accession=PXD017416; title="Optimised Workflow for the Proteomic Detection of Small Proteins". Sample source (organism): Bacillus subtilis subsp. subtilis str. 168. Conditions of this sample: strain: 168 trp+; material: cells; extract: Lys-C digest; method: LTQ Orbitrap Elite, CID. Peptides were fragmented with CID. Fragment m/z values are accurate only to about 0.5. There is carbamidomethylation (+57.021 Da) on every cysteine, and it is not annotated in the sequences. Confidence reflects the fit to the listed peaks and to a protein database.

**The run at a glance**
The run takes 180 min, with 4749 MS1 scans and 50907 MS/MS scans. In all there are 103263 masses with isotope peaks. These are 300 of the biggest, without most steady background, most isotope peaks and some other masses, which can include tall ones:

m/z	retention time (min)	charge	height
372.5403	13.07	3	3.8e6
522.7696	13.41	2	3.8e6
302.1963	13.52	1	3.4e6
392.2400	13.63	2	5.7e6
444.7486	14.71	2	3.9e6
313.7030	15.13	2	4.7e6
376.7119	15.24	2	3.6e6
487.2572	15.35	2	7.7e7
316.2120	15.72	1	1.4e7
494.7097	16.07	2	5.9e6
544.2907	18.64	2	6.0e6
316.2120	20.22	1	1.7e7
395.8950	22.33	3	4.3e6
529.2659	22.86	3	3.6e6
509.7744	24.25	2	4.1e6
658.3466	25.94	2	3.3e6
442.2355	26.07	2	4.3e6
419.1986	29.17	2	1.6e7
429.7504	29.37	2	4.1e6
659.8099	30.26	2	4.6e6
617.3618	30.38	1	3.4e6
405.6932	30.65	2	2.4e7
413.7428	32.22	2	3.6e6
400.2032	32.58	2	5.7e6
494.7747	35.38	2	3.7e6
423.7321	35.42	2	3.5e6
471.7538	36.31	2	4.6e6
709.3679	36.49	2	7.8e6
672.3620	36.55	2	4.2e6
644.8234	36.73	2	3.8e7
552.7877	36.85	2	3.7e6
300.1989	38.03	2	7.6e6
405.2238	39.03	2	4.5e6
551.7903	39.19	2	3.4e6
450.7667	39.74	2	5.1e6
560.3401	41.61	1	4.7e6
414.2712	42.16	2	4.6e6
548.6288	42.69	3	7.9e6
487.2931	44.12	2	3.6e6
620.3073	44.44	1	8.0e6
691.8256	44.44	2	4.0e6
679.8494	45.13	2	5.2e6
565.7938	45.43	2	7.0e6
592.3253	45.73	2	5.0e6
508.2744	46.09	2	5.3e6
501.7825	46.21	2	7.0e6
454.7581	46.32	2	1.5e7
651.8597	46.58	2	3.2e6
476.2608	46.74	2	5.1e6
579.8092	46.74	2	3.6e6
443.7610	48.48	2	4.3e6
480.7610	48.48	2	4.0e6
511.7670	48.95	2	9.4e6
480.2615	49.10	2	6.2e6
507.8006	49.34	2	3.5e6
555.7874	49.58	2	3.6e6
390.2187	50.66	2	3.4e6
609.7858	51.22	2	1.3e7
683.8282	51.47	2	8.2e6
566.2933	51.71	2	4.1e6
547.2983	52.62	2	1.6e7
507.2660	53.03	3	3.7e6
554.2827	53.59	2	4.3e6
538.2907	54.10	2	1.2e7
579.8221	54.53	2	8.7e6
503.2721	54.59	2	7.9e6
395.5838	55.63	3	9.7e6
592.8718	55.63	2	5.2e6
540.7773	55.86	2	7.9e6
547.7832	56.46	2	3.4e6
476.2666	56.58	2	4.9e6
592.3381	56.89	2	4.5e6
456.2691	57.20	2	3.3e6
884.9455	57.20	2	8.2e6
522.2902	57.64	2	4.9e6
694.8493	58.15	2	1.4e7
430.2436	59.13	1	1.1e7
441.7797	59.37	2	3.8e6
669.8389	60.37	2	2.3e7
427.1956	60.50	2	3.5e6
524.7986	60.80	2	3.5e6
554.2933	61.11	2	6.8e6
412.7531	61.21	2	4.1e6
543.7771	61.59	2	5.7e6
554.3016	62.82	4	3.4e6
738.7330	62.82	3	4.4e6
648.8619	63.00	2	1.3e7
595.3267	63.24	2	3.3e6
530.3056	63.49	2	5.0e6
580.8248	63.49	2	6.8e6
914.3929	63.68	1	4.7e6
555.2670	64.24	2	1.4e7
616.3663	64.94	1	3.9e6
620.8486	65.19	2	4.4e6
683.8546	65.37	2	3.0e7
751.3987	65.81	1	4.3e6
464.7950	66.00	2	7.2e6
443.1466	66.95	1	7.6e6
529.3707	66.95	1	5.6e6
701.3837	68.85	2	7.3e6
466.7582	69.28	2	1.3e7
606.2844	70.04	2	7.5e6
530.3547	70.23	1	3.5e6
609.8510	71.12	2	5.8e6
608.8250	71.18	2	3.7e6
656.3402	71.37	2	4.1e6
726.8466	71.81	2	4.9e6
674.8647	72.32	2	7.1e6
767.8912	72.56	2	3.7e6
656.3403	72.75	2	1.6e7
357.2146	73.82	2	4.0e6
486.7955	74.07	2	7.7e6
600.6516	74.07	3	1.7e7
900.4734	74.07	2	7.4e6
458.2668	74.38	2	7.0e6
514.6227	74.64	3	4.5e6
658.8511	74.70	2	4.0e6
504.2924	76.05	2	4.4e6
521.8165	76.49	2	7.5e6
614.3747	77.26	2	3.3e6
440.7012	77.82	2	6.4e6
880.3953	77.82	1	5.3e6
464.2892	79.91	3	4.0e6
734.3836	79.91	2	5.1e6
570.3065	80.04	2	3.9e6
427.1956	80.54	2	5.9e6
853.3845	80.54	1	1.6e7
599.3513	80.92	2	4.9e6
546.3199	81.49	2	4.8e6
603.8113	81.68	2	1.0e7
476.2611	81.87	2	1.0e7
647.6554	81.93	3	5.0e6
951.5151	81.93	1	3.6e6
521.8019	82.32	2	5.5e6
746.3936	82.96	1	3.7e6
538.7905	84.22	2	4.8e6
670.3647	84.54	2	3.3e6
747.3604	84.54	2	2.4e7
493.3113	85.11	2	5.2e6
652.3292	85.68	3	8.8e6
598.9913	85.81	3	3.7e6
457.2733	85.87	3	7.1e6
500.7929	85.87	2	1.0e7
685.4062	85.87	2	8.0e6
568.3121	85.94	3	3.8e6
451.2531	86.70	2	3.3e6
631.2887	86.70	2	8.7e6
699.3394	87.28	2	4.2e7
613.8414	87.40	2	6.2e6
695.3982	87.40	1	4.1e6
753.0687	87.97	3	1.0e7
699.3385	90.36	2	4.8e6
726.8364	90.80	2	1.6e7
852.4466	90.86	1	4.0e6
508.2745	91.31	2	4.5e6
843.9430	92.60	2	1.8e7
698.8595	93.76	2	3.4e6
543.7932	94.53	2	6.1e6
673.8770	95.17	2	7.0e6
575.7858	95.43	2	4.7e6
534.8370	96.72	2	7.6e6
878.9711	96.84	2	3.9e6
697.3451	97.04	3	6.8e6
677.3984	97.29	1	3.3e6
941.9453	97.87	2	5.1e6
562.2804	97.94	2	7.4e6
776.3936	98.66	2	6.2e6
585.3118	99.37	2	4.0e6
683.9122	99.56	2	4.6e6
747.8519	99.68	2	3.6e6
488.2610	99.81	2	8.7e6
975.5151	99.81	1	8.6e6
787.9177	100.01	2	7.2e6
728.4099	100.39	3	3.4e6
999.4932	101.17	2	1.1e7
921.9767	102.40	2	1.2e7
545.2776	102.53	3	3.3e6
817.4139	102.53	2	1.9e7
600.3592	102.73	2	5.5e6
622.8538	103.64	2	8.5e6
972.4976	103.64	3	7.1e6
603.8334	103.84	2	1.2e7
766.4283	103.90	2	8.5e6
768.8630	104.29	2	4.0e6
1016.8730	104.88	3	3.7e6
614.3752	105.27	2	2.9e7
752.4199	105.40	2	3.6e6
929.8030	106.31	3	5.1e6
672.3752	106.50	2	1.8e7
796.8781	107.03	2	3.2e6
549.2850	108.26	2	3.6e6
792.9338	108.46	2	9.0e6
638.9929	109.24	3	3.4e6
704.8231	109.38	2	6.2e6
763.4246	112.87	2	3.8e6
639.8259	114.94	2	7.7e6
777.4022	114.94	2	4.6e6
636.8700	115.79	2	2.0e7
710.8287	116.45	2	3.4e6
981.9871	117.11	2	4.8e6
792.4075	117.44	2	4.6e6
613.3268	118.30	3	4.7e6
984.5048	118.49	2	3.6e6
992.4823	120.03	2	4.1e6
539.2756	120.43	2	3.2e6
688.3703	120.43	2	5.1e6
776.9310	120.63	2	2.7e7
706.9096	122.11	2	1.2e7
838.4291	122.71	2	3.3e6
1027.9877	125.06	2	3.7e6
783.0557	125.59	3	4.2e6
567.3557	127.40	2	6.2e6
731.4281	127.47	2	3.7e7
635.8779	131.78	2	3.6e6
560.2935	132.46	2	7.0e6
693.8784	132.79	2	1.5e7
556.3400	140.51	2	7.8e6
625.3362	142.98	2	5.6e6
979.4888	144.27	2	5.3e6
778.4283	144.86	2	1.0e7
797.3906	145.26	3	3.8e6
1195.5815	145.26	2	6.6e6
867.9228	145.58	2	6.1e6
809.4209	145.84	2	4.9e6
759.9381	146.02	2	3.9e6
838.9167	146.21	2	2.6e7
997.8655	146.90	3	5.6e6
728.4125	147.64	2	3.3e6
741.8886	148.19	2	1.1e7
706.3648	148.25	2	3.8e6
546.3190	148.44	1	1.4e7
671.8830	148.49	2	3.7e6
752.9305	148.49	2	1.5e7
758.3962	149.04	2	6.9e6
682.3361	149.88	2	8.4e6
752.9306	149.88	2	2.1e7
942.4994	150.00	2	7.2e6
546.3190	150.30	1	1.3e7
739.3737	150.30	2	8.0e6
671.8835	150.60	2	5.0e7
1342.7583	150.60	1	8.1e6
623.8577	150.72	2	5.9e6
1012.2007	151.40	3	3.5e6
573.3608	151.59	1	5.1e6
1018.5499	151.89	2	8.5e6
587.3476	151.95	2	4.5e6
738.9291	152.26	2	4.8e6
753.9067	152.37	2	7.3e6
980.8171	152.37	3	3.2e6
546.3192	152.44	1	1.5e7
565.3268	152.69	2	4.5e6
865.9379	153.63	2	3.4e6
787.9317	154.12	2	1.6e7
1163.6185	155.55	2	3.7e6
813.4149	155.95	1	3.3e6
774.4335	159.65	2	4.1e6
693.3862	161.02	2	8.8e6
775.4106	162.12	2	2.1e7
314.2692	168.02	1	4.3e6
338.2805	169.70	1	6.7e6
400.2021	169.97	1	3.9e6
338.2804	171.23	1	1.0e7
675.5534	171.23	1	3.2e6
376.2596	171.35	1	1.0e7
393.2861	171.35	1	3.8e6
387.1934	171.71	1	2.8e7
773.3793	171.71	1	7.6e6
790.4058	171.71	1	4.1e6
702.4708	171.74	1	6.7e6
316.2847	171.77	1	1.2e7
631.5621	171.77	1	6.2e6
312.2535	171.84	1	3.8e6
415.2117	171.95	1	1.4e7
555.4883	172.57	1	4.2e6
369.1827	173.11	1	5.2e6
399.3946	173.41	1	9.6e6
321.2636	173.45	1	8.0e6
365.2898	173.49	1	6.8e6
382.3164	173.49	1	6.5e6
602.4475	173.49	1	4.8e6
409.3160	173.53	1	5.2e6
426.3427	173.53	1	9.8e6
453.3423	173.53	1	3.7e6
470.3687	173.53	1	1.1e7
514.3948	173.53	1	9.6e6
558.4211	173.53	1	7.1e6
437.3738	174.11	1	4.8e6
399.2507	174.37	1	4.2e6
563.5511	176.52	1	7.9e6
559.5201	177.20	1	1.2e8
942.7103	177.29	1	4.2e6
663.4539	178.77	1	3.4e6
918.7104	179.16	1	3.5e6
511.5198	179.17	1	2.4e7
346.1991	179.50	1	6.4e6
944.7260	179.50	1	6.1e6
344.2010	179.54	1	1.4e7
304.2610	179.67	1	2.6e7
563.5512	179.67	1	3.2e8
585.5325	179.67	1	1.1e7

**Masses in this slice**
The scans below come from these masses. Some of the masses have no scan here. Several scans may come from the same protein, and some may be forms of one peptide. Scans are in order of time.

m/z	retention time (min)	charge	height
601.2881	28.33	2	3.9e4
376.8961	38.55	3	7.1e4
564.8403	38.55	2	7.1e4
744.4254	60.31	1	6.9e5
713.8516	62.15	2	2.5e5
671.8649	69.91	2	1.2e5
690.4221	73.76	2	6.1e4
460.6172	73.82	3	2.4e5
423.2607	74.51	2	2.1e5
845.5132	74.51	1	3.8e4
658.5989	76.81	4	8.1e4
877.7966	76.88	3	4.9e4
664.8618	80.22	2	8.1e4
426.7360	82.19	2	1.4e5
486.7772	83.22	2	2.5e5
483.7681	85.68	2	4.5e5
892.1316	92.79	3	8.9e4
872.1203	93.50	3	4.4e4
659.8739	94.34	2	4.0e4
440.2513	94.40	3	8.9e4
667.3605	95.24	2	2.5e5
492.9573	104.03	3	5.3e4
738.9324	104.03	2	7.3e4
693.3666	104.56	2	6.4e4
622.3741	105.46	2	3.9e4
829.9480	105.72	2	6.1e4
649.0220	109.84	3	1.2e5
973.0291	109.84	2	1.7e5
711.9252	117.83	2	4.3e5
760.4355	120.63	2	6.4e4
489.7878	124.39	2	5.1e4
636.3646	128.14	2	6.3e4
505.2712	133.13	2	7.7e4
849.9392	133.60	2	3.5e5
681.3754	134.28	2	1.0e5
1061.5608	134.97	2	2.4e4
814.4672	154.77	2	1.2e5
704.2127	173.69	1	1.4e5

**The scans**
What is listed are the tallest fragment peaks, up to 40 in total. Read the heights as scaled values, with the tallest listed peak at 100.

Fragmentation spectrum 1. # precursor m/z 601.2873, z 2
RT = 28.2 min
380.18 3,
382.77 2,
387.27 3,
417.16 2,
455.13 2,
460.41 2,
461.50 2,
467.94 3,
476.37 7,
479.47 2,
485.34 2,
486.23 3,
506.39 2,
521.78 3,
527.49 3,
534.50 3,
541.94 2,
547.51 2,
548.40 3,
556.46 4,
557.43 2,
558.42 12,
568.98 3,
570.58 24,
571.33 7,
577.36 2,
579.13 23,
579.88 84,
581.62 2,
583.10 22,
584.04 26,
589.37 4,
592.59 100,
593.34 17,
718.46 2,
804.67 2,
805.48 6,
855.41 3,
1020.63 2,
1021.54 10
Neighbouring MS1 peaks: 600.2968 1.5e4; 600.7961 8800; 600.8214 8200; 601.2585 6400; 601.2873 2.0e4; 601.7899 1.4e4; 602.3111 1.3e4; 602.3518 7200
Peak assignments:
592.59 → prec-H2O++
1021.54 → y9+
571.33 → y5-H2O+
805.48 → y7+
589.37 → y5+
855.41 → b7+
467.94 → y8++
460.41 → y4+
Sequence: (carb)-HSESEEITVK
Match confidence: 0.75

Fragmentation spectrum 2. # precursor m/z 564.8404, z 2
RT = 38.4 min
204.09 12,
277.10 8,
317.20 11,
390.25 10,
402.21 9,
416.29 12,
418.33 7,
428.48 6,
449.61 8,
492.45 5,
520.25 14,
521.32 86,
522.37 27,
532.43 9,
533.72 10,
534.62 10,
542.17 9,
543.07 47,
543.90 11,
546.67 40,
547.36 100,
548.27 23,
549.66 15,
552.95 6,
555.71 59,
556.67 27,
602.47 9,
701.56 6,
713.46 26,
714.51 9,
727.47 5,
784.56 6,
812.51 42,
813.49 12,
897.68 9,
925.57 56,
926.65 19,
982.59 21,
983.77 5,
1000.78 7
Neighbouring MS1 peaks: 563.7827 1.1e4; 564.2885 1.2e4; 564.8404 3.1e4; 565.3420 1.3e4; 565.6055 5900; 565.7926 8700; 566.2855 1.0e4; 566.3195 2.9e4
Peak assignments:
521.32 → y10++
555.71 → prec-H2O++
925.57 → b9+
812.51 → b8+
713.46 → b7+
982.59 → b10+
926.65 → b9+ 13C
204.09 → y2+
416.29 → y4+
813.49 → b8+ 13C
317.20 → y3+
602.47 → y6+
714.51 → b7+ 13C
784.56 → a8+
428.48 → b4+
701.56 → y7+
983.77 → b10+ 13C
Sequence: SARIVGEVIGK
Match confidence: 0.99

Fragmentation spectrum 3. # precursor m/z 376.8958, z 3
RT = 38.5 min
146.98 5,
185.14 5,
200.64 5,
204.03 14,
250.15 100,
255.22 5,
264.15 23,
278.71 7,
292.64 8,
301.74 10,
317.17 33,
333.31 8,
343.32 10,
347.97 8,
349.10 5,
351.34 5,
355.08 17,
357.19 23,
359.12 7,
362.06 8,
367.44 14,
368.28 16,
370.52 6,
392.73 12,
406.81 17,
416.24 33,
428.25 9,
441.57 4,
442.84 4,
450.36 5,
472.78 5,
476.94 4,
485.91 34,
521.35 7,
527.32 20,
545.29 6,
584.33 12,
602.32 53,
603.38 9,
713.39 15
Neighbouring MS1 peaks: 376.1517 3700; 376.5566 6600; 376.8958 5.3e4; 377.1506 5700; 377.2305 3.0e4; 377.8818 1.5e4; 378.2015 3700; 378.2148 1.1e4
The same neutral mass as scan 2, in a different charge state and at about the same time. The peaks in common include scan 2's b4+, b7+, y2+, y3+, y4+, y6+ and y10++.
Peak assignments:
602.32 → y6+
485.91 → y9++
317.17 → y3+
416.24 → y4+
264.15 → b5++ or y5-H2O++
357.19 → b7++
527.32 → b5+
406.81 → b8++
713.39 → b7+
204.03 → y2+
584.33 → b6+
301.74 → y6++
428.25 → b4+
603.38 → y6+ 13C
521.35 → y10++
545.29 → y5+
351.34 → y7++
255.22 → b5-H2O++
146.98 → y1+
Sequence: SARIVGEVIGK
Match confidence: 0.99

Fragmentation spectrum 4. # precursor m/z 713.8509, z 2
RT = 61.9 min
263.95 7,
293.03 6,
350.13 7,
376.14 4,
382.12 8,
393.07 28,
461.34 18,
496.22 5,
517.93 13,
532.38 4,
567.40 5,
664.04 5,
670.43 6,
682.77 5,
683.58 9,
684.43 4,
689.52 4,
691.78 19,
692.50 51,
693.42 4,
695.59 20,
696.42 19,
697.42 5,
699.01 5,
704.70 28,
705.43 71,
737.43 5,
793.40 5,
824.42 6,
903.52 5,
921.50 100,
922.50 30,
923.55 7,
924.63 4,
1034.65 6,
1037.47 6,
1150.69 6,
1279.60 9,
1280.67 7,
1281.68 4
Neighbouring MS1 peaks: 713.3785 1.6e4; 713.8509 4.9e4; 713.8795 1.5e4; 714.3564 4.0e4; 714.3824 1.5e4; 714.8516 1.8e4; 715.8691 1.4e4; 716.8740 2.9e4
Peak assignments:
921.50 → y8+
922.50 → y8+ 13C
704.70 → prec-H2O++
393.07 → b3+
695.59 → y6+
461.34 → y8++
517.93 → y9++
263.95 → b2+
824.42 → y7+
1034.65 → y9+
903.52 → y8-H2O+
664.04 → y11++
532.38 → y5+
376.14 → b3-NH3+
Sequence: (carb)-GYEIPEYGRTAK
Match confidence: 0.85

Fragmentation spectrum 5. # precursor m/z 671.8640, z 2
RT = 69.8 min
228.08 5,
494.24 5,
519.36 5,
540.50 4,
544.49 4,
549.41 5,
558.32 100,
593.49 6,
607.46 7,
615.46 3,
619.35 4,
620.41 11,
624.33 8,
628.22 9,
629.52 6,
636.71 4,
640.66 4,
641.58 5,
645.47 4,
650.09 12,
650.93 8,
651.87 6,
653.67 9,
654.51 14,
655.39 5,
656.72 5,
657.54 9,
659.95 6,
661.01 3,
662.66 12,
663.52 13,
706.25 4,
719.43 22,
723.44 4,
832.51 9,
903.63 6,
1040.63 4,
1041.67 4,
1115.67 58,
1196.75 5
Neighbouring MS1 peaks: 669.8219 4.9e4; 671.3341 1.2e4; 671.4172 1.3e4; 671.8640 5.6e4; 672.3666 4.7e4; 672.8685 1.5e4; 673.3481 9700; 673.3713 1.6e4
Peak assignments:
558.32 → y11++
1115.67 → y11+
719.43 → y7+
662.66 → prec-H2O++
620.41 → y6+
832.51 → y8+
624.33 → b6+
607.46 → b6-NH3+
903.63 → y9+
1196.75 → b12+
494.24 → b5-NH3+
228.08 → b2+
519.36 → y5+
723.44 → b7+
1040.63 → b10+
615.46 → y12++
Sequence: LNPDAIVTTDGVK
Match confidence: 0.99

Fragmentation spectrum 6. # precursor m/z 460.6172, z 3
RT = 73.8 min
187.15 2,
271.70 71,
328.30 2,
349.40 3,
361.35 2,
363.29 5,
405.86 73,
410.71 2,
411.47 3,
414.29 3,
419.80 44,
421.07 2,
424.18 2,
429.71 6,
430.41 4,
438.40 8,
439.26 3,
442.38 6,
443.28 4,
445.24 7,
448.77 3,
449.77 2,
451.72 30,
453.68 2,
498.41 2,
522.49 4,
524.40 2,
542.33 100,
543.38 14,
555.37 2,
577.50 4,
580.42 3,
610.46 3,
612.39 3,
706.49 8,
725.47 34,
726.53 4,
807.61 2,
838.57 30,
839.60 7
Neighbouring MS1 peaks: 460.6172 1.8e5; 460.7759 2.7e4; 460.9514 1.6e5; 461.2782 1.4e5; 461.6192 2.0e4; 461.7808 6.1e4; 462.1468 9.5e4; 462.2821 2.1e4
Peak assignments:
542.33 → y6+
271.70 → y6++
419.80 → b8++
725.47 → b7+
838.57 → b8+
543.38 → y6+ 13C
445.24 → y5+
839.60 → b8+ 13C
363.29 → b7++
726.53 → b7+ 13C
577.50 → y12++
524.40 → y6-H2O+
328.30 → y7++
187.15 → y2-NH3+
498.41 → b4+
Sequence: IIRDIGGIPGIAGK
Match confidence: 0.90

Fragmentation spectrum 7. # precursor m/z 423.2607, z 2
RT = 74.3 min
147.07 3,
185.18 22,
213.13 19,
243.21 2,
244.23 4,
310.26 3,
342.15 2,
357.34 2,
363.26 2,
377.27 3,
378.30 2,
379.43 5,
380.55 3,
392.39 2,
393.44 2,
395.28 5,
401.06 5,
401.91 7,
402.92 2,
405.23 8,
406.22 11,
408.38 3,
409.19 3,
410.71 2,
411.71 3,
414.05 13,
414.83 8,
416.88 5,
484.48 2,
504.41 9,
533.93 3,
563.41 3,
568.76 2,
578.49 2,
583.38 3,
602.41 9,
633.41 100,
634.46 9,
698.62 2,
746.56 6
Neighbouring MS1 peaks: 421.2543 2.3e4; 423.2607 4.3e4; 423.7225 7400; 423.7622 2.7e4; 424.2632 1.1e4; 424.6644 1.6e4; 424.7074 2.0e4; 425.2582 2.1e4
Peak assignments:
633.41 → y5+
185.18 → a2+
213.13 → b2+
414.05 → prec-H2O++
504.41 → y4+
634.46 → y5+ 13C
602.41 → b5+
746.56 → y6+
244.23 → y2+
147.07 → y1+
342.15 → b3+
357.34 → y3+
Sequence: VIEFLPK
Match confidence: 0.99

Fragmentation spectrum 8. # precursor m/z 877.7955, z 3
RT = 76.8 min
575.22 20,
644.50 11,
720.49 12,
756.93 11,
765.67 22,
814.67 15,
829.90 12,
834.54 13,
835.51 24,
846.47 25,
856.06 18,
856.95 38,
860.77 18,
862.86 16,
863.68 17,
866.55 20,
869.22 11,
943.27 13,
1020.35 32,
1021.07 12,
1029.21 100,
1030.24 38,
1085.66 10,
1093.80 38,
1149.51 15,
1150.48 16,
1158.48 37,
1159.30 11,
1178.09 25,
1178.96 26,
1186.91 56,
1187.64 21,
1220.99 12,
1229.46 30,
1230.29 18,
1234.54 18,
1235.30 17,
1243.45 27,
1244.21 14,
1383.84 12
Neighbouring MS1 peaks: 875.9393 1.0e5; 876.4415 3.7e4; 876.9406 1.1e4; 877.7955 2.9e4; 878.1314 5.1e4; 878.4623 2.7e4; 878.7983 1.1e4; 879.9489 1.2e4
Peak assignments:
1029.21 → b18++
1186.91 → b21++
1093.80 → b19++
1158.48 → b20++
1243.45 → b22++ or y22-H2O++
835.51 → y22+++
765.67 → b13++
575.22 → y5+
943.27 → b16++
644.50 → b11++
Sequence: QSSVRVLTPYRLEQLNGDEEGIK
Match confidence: 0.90

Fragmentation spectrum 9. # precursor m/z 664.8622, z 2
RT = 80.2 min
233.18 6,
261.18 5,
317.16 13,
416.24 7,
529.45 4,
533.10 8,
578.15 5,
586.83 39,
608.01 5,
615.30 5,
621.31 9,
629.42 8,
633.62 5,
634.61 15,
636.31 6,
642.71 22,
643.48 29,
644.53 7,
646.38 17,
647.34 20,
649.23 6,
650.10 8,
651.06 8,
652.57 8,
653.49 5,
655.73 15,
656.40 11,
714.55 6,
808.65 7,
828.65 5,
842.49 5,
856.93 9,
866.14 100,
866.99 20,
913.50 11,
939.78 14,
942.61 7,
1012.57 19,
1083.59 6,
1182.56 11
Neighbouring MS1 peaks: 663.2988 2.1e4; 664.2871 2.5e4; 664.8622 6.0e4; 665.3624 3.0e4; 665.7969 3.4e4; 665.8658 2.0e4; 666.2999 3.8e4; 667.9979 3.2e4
Peak assignments:
586.83 → y11++
1012.57 → b9+
655.73 → prec-H2O++
317.16 → y3+
913.50 → b8+
1182.56 → b11+
942.61 → y9+
416.24 → y4+
1083.59 → b10+
714.55 → y7+
828.65 → y8+
615.30 → b5+
529.45 → y5+
Sequence: (carb)-ITENNGQLVAVK
Match confidence: 0.90

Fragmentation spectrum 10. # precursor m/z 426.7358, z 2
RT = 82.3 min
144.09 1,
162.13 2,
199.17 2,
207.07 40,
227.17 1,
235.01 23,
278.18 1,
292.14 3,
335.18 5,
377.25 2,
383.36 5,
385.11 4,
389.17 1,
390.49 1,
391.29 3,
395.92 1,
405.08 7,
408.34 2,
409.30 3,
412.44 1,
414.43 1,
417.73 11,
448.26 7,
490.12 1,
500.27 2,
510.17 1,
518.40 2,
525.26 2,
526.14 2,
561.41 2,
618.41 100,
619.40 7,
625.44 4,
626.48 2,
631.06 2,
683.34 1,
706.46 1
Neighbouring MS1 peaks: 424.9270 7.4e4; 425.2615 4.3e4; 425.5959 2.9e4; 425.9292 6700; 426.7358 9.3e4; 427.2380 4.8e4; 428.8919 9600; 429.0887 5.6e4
Peak assignments:
618.41 → y6+
207.07 → a2+
235.01 → b2+
417.73 → prec-H2O++
405.08 → b4+
448.26 → y4+
619.40 → y6+ 13C
335.18 → y3+
383.36 → y7++
292.14 → b3+
561.41 → y5+
Sequence: SFGLLGMK
Match confidence: 0.99

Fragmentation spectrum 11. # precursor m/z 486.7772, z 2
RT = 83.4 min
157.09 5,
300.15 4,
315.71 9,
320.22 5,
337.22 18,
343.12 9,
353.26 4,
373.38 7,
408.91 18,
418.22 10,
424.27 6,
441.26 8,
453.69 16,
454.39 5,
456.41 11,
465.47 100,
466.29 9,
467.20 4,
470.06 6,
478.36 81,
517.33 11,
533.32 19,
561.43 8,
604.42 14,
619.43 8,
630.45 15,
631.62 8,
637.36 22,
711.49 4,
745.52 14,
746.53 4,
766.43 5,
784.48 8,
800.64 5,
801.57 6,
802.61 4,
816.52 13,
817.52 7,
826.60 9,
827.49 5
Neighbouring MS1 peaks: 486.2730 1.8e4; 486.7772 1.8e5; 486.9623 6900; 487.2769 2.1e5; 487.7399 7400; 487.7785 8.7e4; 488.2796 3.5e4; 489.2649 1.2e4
Peak assignments:
408.91 → y7++
630.45 → y5+
745.52 → y6+
816.52 → y7+
517.33 → y4+
456.41 → b4+
418.22 → y3+
826.60 → b7+
315.71 → y5++
343.12 → b3+
631.62 → y5+ 13C
817.52 → y7+ 13C
373.38 → y6++
157.09 → b1+
827.49 → b7+ 13C
746.53 → y6+ 13C
711.49 → b6+
Sequence: (carb)-IADLVRDK
Match confidence: 0.85

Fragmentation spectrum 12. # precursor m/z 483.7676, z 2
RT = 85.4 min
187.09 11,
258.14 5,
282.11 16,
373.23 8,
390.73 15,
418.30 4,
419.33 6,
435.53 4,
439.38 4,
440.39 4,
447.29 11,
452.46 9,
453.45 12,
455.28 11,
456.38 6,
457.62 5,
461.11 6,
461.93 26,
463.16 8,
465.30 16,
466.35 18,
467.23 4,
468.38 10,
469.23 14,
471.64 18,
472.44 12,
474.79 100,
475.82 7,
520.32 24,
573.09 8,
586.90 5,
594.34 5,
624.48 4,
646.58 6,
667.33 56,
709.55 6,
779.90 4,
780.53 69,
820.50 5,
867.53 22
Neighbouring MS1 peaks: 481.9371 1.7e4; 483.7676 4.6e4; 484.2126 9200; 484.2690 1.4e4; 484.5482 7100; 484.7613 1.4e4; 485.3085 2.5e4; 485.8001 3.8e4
Peak assignments:
474.79 → prec-H2O++
780.53 → y6+
667.33 → y5+
520.32 → y4+
867.53 → y7+
282.11 → b3-H2O+
390.73 → y6++
447.29 → b4+
187.09 → b2+
373.23 → y3+
419.33 → a4+
820.50 → b7+
258.14 → y2-H2O+
594.34 → b5+
Sequence: VSLFFPEK
Match confidence: 0.99

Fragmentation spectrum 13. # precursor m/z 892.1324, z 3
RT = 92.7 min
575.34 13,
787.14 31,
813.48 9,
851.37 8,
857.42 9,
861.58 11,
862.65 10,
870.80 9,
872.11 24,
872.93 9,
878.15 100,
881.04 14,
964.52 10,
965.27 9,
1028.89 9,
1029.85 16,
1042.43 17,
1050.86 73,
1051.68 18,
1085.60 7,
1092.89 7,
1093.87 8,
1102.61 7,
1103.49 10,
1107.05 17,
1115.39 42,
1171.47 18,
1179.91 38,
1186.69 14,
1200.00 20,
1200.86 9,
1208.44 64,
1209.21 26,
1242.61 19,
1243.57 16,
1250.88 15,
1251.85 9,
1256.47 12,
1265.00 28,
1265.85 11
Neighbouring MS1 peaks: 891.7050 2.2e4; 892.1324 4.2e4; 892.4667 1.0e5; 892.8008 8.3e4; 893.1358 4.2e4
Against scan 8, this peptide measures about 43.01 Da heavier. Shared peaks include scan 8's y5+. Moved by the same mass, divided by the ion's charge: that scan's b13++ to 787.14, b16++ to 964.52, b18++ to 1050.86, b20++ to 1179.91.
Peak assignments:
1050.86 → b18++
1208.44 → b21++ or y21++
1115.39 → b19++ or y19++
1179.91 → b20++
787.14 → b13++
1265.00 → b22++
872.11 → y15-H2O++
881.04 → y15++
575.34 → y5+
861.58 → y8+
964.52 → b16++
813.48 → b7+
851.37 → b14++
1102.61 → y10+
1085.60 → y10-NH3+
Sequence: (carb)-QSSVRVLTPYRLEQLNGDEEGIK
Match confidence: 0.80

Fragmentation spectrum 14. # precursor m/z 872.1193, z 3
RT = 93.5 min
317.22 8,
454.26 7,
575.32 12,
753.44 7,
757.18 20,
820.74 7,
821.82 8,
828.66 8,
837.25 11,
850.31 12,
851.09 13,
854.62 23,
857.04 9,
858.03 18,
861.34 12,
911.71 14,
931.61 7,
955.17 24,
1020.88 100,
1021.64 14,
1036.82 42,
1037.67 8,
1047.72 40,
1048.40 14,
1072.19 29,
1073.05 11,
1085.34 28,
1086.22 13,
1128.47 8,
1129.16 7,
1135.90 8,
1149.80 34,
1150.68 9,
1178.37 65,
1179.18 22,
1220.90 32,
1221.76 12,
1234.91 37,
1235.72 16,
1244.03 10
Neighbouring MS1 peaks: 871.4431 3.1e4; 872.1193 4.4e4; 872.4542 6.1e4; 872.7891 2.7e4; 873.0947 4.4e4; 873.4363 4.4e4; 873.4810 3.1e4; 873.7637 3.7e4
Compared with scan 8, this peptide measures about 17.03 Da lighter. Shared peaks include that scan's y5+. Shifted by that mass, divided by the ion's charge: scan 8's b13++ to 757.18, b18++ to 1020.88, b19++ to 1085.34, b20++ to 1149.80, b21++ to 1178.37.
Peak assignments:
1020.88 → b18++
1178.37 → b21++
1234.91 → b22++
1149.80 → b20++
1085.34 → b19++
854.62 → b8+
757.18 → b13++
861.34 → y8+
575.32 → y5+
317.22 → y3+
753.44 → b7+
931.61 → y16++
Sequence: (pyro)-QSSVRVLTPYRLEQLNGDEEGIK
Match confidence: 0.99

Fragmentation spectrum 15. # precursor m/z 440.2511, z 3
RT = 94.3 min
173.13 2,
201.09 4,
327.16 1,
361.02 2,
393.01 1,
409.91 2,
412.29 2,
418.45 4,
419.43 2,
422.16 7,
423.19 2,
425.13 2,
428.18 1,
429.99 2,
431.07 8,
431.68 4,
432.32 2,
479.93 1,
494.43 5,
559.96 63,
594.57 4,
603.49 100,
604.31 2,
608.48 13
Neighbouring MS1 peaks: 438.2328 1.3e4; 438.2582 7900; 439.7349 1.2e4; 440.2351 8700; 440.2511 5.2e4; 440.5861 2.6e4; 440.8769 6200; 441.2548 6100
Peak assignments:
603.49 → y10++
559.96 → y9++
422.16 → b7++
494.43 → y8++
201.09 → b2+
173.13 → a2+
429.99 → y7++
Sequence: ISMEILRDITK
Match confidence: 0.99

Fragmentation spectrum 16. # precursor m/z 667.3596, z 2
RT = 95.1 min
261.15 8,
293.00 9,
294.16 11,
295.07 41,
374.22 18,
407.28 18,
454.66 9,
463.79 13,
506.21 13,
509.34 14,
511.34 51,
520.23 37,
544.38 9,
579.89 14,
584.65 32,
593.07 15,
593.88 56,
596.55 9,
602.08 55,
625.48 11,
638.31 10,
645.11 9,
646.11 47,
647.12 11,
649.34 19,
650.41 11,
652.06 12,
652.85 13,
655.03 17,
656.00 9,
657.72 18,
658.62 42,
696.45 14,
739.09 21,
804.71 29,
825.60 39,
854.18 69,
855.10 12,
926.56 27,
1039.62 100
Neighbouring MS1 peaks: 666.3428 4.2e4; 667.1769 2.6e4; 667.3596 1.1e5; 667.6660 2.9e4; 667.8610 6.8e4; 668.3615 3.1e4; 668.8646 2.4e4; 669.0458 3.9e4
Peak assignments:
1039.62 → b10+
593.88 → b11++
658.62 → prec-H2O++
295.07 → y2+
825.60 → b8+
926.56 → b9+
509.34 → y4+
696.45 → b7+
463.79 → b9++
625.48 → b6+
638.31 → y5+
596.55 → y10++
Sequence: AAVRNIAETLFE
Match confidence: 0.99

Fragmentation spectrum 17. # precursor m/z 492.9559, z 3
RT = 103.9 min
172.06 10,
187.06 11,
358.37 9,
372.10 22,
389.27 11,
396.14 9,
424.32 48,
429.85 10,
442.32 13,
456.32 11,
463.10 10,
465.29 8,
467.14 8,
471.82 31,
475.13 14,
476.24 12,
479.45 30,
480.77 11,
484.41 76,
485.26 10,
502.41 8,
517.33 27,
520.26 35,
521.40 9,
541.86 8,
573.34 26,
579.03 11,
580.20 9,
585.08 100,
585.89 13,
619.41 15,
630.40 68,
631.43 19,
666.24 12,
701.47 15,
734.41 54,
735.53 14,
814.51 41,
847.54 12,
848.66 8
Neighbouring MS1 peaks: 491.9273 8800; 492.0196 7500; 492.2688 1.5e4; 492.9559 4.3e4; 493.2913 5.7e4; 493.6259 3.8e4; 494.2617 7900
Peak assignments:
630.40 → b5+
734.41 → y6+
424.32 → y7++
520.26 → y4+
471.82 → y8-H2O++
479.45 → b8++
517.33 → b4+
631.43 → b5+ 13C
619.41 → y5+
735.53 → y6+ 13C
847.54 → y7+
666.24 → b11++
480.77 → y8++
429.85 → b7++
521.40 → y4+ 13C
848.66 → y7+ 13C
502.41 → y4-H2O+
Sequence: NRFVIIDVPYIK
Match confidence: 0.99

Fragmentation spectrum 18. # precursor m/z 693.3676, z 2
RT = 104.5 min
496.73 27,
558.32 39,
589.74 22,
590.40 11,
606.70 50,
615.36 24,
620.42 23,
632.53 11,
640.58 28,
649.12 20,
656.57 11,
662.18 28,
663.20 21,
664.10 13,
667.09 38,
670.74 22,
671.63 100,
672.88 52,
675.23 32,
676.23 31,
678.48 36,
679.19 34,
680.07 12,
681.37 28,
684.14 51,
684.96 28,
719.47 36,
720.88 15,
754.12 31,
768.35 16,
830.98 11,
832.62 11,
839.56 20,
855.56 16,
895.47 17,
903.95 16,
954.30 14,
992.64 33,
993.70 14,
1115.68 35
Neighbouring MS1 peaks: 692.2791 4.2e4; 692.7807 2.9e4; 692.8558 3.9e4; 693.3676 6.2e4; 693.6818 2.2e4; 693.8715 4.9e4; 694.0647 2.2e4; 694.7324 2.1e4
Against scan 5, this peptide measures about 43.01 Da heavier. Recurring here: scan 5's y6+, y7+, y8+, y11+, y11++ and y12++.
Peak assignments:
684.14 → prec-H2O++
558.32 → y11++
719.47 → y7+
1115.68 → y11+
615.36 → y12++
620.42 → y6+
832.62 → y8+
Sequence: (carb)-LNPDAIVTTDGVK
Match confidence: 0.80

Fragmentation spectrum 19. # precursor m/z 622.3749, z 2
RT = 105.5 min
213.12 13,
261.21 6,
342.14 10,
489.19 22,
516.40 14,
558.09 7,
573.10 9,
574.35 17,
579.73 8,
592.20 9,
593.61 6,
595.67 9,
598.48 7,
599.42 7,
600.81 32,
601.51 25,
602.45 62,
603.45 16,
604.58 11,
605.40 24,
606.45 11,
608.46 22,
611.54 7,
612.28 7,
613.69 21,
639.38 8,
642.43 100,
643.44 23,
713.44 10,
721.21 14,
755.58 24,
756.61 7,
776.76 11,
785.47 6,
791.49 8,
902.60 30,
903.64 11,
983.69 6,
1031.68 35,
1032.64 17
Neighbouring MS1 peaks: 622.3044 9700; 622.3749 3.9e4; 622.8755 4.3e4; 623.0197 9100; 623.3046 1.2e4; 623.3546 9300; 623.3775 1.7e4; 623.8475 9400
Against scan 7, the neutral mass is about 398.23 Da heavier. The peaks in common include that scan's b2+, b3+ and b5+. Shifted by that mass: that scan's y2+ to 642.43 (y6+ here), y3+ to 755.58 (y7+ here), y4+ to 902.60 (y8+ here), y5+ to 1031.68 (y9+ here).
Peak assignments:
642.43 → y6+
602.45 → b5+
1031.68 → y9+
902.60 → y8+
755.58 → y7+
643.44 → y6+ 13C
489.19 → b4+
613.69 → prec-H2O++
1032.64 → y9+ 13C
574.35 → a5+
603.45 → b5+ 13C
516.40 → y9++
213.12 → b2+
903.64 → y8+ 13C
342.14 → b3+
573.10 → y10++
756.61 → y7+ 13C
983.69 → b8+
261.21 → y3+
Sequence: VIEFLPK(carb)LGGK
Match confidence: 0.85

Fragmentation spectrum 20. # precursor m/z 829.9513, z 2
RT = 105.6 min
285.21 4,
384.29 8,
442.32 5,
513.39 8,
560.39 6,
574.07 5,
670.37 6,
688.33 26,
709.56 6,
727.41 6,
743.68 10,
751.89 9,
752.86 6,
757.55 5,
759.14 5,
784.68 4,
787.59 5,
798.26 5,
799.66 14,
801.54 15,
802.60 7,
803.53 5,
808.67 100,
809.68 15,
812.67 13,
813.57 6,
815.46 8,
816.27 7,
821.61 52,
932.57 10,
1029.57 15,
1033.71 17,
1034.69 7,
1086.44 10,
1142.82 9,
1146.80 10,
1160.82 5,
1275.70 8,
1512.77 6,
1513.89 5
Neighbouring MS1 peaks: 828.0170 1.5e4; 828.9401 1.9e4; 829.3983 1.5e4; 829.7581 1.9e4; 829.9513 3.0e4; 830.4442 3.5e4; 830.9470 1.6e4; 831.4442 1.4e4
Peak assignments:
688.33 → y5+
1033.71 → y8+
801.54 → y6+
932.57 → y7+
1146.80 → y9+
751.89 → y12++
513.39 → b4+
384.29 → b3+
1275.70 → y10+
802.60 → y6+ 13C
1034.69 → y8+ 13C
709.56 → b6-H2O+
1512.77 → b12+
560.39 → y4+
670.37 → y5-H2O+
727.41 → b6+
1513.89 → b12+ 13C
574.07 → y9++
784.68 → y6-NH3+
285.21 → b2+
Sequence: (carb)-LQVELTMIQQREK
Match confidence: 0.90

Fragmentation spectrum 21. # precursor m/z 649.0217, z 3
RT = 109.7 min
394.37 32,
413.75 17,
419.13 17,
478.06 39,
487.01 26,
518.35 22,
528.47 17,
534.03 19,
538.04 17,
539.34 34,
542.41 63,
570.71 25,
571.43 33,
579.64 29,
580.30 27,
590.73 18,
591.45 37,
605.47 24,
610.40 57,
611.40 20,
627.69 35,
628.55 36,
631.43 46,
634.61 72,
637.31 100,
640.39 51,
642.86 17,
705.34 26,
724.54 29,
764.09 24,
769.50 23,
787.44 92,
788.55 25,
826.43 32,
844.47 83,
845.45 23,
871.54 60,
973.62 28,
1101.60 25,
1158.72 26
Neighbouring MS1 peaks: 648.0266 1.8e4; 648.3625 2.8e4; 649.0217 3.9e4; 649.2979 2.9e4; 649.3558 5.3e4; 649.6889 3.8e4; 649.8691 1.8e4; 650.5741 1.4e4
Peak assignments:
787.44 → y8+
844.47 → y9+
542.41 → b10-H2O++
871.54 → b8+
610.40 → b5+
628.55 → b12++
539.34 → b4+
394.37 → y8++
724.54 → b7+
579.64 → b11++
973.62 → y10+
487.01 → b9++
705.34 → b14-H2O++
1158.72 → b11+
788.55 → y8+ 13C
1101.60 → b10+
764.09 → b15++
845.45 → y9+ 13C
769.50 → y8-H2O+
518.35 → y5+
413.75 → y9-H2O++
538.04 → y11++
419.13 → y4+
Sequence: (carb)-LRLIAGGFTEGPTAVNSAK
Match confidence: 0.85

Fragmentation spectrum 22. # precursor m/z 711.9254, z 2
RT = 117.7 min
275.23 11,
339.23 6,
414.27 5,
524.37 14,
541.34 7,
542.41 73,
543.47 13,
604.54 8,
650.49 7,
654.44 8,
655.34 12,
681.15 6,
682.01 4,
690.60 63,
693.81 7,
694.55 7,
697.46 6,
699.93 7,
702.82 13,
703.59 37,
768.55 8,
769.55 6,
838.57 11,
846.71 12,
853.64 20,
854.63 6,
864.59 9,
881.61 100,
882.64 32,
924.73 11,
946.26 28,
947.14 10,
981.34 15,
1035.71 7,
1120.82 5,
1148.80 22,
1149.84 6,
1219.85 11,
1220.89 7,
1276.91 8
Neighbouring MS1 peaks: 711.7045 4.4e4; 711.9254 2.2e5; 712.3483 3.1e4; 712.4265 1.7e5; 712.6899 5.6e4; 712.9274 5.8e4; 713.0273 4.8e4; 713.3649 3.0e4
Relative to scan 6, the neutral mass is about 43.01 Da heavier. Recurring here: that scan's y6+. Shifted by that mass: scan 6's b4+ to 541.34, b7+ to 768.55, b8+ to 881.61.
Peak assignments:
881.61 → b8+
542.41 → y6+
882.64 → y10+
1148.80 → b11+
853.64 → a8+
524.37 → b4-NH3+ or y6-H2O+
702.82 → prec-H2O++
543.47 → y6+ 13C
655.34 → y7+
1219.85 → b12+
275.23 → y3+
864.59 → b8-NH3+
768.55 → b7+
654.44 → b5+
1276.91 → b13+
1220.89 → b12+ 13C
541.34 → b4+
1035.71 → b10+
1149.84 → b11+ 13C
1120.82 → a11+
Sequence: (carb)-IIRDIGGIPGIAGK
Match confidence: 0.80

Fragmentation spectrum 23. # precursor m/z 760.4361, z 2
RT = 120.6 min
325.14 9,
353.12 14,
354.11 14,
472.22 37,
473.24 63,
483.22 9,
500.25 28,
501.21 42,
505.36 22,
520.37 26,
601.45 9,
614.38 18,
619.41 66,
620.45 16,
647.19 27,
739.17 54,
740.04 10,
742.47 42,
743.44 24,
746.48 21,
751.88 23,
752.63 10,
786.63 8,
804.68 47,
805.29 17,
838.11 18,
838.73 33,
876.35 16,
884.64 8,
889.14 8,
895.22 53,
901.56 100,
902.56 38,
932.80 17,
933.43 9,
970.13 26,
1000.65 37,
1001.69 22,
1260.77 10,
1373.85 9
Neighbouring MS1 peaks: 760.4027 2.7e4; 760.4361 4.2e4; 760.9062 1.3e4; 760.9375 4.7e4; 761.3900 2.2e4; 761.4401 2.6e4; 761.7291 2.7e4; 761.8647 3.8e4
Peak assignments: -
Sequence: no reliable match

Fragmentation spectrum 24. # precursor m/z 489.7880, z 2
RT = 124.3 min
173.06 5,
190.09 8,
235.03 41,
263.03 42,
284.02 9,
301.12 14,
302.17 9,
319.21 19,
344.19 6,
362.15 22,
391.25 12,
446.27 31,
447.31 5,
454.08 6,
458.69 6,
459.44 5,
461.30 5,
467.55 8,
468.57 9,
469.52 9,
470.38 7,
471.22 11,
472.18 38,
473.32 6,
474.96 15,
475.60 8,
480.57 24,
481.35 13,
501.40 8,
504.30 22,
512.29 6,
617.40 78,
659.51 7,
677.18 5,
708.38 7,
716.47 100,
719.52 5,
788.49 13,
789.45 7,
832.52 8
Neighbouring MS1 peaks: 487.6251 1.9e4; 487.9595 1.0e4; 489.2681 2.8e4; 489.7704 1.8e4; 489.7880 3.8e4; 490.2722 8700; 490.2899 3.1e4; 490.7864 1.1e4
Peak assignments:
716.47 → y6+
617.40 → y5+
263.03 → b2+
235.03 → a2+
362.15 → b3+
504.30 → y4+
391.25 → y3+
832.52 → b7+
344.19 → b3-H2O+
719.52 → b6+
Sequence: DFVILMIK
Match confidence: 0.99

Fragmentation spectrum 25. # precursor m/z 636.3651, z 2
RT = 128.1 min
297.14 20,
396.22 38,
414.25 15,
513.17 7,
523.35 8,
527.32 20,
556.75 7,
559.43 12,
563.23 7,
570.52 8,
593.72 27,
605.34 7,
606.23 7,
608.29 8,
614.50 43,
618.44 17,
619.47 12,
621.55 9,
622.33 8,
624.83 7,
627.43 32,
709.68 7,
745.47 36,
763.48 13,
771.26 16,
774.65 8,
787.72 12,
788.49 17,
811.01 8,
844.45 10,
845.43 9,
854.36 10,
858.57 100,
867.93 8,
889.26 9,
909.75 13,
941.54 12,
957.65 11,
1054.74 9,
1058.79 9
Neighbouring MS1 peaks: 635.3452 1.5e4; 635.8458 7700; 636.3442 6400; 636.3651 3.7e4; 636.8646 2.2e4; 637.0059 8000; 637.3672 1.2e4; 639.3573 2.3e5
Peak assignments:
858.57 → y8+
396.22 → b4-H2O+
745.47 → y7+
627.43 → prec-H2O++
297.14 → b3-H2O+
527.32 → b5+
414.25 → b4+
941.54 → b9+
559.43 → y5+
957.65 → y9+
1054.74 → b10+
1058.79 → y10+
Sequence: (carb)-GITVIDADIIAK
Match confidence: 0.75

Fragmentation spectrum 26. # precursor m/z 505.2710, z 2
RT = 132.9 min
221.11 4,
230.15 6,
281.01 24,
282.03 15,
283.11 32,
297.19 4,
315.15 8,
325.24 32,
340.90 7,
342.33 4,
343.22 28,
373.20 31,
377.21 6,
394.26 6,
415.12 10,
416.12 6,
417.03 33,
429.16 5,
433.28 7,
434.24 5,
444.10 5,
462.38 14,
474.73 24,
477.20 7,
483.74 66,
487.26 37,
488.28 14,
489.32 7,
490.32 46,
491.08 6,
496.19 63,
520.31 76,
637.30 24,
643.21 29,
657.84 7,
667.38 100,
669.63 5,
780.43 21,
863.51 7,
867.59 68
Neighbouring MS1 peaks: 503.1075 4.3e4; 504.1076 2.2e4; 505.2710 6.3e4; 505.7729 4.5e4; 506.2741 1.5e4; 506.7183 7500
Against scan 12, this peptide measures about 43.01 Da heavier. Shared peaks include scan 12's y3+, y4+, y5+, y6+ and y7+. Moved by the same mass: that scan's b2+ to 230.15, b4+ to 490.32, b5+ to 637.30, b7+ to 863.51.
Peak assignments:
667.38 → y5+
520.31 → y4+
867.59 → y7+
496.19 → prec-H2O++
490.32 → b4+
325.24 → b3-H2O+
373.20 → y3+
343.22 → b3+
637.30 → b5+
780.43 → y6+
462.38 → a4+
315.15 → a3+
863.51 → b7+
230.15 → b2+
Sequence: (carb)-VSLFFPEK
Match confidence: 0.85

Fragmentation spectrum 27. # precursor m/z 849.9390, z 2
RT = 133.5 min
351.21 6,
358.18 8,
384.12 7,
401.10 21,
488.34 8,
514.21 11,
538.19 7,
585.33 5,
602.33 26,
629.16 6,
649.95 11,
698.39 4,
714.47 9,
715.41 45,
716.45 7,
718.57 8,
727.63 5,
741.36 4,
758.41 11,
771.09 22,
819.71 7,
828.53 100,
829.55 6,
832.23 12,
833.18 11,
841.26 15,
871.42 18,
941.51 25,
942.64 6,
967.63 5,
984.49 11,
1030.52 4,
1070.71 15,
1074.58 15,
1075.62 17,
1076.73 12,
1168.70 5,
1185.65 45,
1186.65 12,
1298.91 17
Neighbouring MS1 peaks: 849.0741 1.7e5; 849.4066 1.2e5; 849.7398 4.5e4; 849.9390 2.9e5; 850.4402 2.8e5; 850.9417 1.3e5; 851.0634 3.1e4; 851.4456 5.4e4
Peak assignments:
828.53 → y7+
715.41 → y6+
1185.65 → y10+
602.33 → y5+
941.51 → y8+
771.09 → y13++
401.10 → b3+
871.42 → b7+
1298.91 → y11+
1070.71 → y9+
841.26 → prec-H2O++
1186.65 → y10+ 13C
649.95 → y11++
984.49 → b8+
758.41 → b6+
514.21 → b4+
714.47 → y12++
488.34 → y4+
716.45 → y6+ 13C
384.12 → b3-NH3+
942.64 → y8+ 13C
829.55 → y7+ 13C
629.16 → b5+
351.21 → y3+
585.33 → y5-NH3+
1168.70 → y10-NH3+
698.39 → y6-NH3+
741.36 → b6-NH3+
Sequence: (carb)-DIEIDELIINHGFK
Match confidence: 0.85

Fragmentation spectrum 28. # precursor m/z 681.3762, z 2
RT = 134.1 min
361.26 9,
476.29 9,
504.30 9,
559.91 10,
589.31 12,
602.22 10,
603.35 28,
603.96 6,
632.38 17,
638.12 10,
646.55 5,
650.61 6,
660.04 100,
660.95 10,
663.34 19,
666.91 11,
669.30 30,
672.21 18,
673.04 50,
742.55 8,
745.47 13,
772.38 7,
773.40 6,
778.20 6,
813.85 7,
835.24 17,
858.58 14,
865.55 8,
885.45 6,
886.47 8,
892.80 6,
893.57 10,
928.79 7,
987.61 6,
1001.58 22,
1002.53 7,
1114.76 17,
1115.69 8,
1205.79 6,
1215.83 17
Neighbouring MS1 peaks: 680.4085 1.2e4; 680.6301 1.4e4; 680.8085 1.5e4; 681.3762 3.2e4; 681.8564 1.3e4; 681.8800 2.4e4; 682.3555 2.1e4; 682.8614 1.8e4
Peak assignments:
603.35 → y10++
1001.58 → b8+
672.21 → prec-H2O++
632.38 → y5+
1114.76 → b9+
858.58 → y7+
745.47 → y6+
589.31 → a5+
559.91 → y9++
476.29 → y4+
361.26 → y3+
504.30 → b4+
1115.69 → b9+ 13C
886.47 → b7+
1002.53 → b8+ 13C
987.61 → y8+
1205.79 → y10+
Sequence: (carb)-ISMEILRDITK
Match confidence: 0.90

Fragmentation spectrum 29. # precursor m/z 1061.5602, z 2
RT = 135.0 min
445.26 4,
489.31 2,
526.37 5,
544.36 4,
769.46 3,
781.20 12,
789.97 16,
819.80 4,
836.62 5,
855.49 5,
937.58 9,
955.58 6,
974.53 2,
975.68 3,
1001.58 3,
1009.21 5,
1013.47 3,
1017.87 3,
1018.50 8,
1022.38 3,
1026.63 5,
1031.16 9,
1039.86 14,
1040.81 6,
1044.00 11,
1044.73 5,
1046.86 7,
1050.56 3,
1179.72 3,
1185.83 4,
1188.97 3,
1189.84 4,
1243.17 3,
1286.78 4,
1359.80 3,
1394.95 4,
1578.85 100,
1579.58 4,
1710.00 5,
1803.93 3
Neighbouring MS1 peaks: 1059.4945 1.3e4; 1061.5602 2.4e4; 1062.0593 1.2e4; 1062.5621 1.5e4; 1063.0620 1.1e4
Peak assignments:
1578.85 → y15+
789.97 → y15++
781.20 → y15-H2O++
937.58 → y9+
955.58 → y18++
855.49 → y16++
1044.73 → a10+
836.62 → y8+
526.37 → b5-H2O+
1710.00 → y16+
1394.95 → y13+
1185.83 → b11+
544.36 → b5+
1286.78 → b12+
1803.93 → b17+
1050.56 → y10+
1179.72 → y11+
489.31 → y5+
Sequence: IVSLMPSNTEITYALGLGDK
Match confidence: 0.99

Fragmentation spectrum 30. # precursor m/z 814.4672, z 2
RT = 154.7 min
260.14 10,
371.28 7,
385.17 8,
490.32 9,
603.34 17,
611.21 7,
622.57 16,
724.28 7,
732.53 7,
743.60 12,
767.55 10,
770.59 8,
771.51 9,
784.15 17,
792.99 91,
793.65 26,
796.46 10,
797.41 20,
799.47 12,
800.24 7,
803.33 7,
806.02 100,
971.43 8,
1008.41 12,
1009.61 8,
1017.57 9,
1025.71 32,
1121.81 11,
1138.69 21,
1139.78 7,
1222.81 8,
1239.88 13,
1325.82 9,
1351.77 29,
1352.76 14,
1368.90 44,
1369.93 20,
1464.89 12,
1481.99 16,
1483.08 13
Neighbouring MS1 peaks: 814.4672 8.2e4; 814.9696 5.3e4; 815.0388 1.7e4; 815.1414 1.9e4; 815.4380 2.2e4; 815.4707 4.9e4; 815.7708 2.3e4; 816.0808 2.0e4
Peak assignments:
1368.90 → b11+
1025.71 → b8+
1351.77 → b11-NH3+
1138.69 → b9+
1369.93 → b11+ 13C
603.34 → y5+
1481.99 → b12+
622.57 → y10++
1352.76 → b11-NH3+ 13C
1239.88 → b10+
1483.08 → b12+ 13C
1464.89 → b12-NH3+
743.60 → y12++
1121.81 → b9-NH3+
260.14 → y2+
767.55 → b6+
1017.57 → y8+
490.32 → y4+
385.17 → b3+
1222.81 → b10-NH3+
371.28 → y3-H2O+
732.53 → y6+
1139.78 → b9+ 13C
Sequence: (carb)-VLEIIREELTEIK
Match confidence: 0.90

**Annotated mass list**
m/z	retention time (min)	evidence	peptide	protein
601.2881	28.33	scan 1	(carb)-HSESEEITVK (uncertain)	degS, if the peptide is right
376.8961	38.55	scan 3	SARIVGEVIGK	gyrA
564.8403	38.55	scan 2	SARIVGEVIGK	gyrA
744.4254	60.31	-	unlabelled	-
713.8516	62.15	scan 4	(carb)-GYEIPEYGRTAK	gyrA
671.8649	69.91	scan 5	LNPDAIVTTDGVK	yvrC
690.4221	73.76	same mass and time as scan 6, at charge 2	IIRDIGGIPGIAGK	ycgT
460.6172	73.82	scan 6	IIRDIGGIPGIAGK	ycgT
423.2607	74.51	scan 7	VIEFLPK	ycgT
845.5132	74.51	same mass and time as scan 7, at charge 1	VIEFLPK	ycgT
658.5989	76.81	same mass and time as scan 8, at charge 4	QSSVRVLTPYRLEQLNGDEEGIK	ycgT
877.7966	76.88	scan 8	QSSVRVLTPYRLEQLNGDEEGIK	ycgT
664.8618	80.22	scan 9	(carb)-ITENNGQLVAVK	gyrA
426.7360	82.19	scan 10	SFGLLGMK	degS
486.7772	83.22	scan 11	(carb)-IADLVRDK	gyrA
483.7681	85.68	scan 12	VSLFFPEK	ycgT
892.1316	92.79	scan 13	(carb)-QSSVRVLTPYRLEQLNGDEEGIK (uncertain)	ycgT, if the peptide is right
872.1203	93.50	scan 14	(pyro)-QSSVRVLTPYRLEQLNGDEEGIK	ycgT
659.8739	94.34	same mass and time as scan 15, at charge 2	ISMEILRDITK	gyrA
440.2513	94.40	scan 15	ISMEILRDITK	gyrA
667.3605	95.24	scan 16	AAVRNIAETLFE	yojN
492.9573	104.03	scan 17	NRFVIIDVPYIK	yojN
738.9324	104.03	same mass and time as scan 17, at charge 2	NRFVIIDVPYIK	yojN
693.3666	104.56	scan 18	(carb)-LNPDAIVTTDGVK (uncertain)	yvrC, if the peptide is right
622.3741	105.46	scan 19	VIEFLPK(carb)LGGK	ycgT
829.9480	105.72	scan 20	(carb)-LQVELTMIQQREK	degS
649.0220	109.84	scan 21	(carb)-LRLIAGGFTEGPTAVNSAK	ycgT
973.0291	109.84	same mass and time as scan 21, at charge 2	(carb)-LRLIAGGFTEGPTAVNSAK	ycgT
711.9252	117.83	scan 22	(carb)-IIRDIGGIPGIAGK (uncertain)	ycgT, if the peptide is right
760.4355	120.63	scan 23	unlabelled	-
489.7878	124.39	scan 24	DFVILMIK	degS
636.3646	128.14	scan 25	(carb)-GITVIDADIIAK (uncertain)	coaE, if the peptide is right
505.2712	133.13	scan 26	(carb)-VSLFFPEK	ycgT
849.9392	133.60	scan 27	(carb)-DIEIDELIINHGFK	ycgT
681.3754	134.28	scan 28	(carb)-ISMEILRDITK	gyrA
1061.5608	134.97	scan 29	IVSLMPSNTEITYALGLGDK	yvrC
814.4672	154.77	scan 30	(carb)-VLEIIREELTEIK	gyrA
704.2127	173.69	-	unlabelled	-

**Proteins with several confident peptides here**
- Scans 2, 3, 4, 9, 11, 15, 28 and 30: 6 peptides of DNA gyrase subunit A (gyrA, P05653). These scans cover residues 67-77, 131-141, 277-284, 464-476, 571-582 and 743-754 of its 821 residues.
- Scans 5 and 29: 2 peptides of Uncharacterized ABC transporter substrate-binding lipoprotein YvrC (yvrC, O34805). These scans cover residues 60-79 and 248-260 of its 314 residues. Scan 18 may belong here too.
- Scans 6, 7, 8, 12, 14, 19, 21, 26 and 27: 7 peptides of Ferredoxin--NADP reductase 1 (ycgT, O31475). These scans cover residues 35-67, 202-224, 238-251 and 295-313 of its 336 residues. Scans 13 and 22 may belong here too.
- Scans 10, 20 and 24: 3 peptides of Signal transduction histidine-protein kinase/phosphatase DegS (degS, P13799). These scans cover residues 100-112, 323-330 and 348-355 of its 385 residues. Scan 1 may belong here too.
- Scans 16 and 17: 2 peptides of Uncharacterized protein YojN (yojN, O31850). These scans cover residues 202-213 and 293-304 of its 304 residues.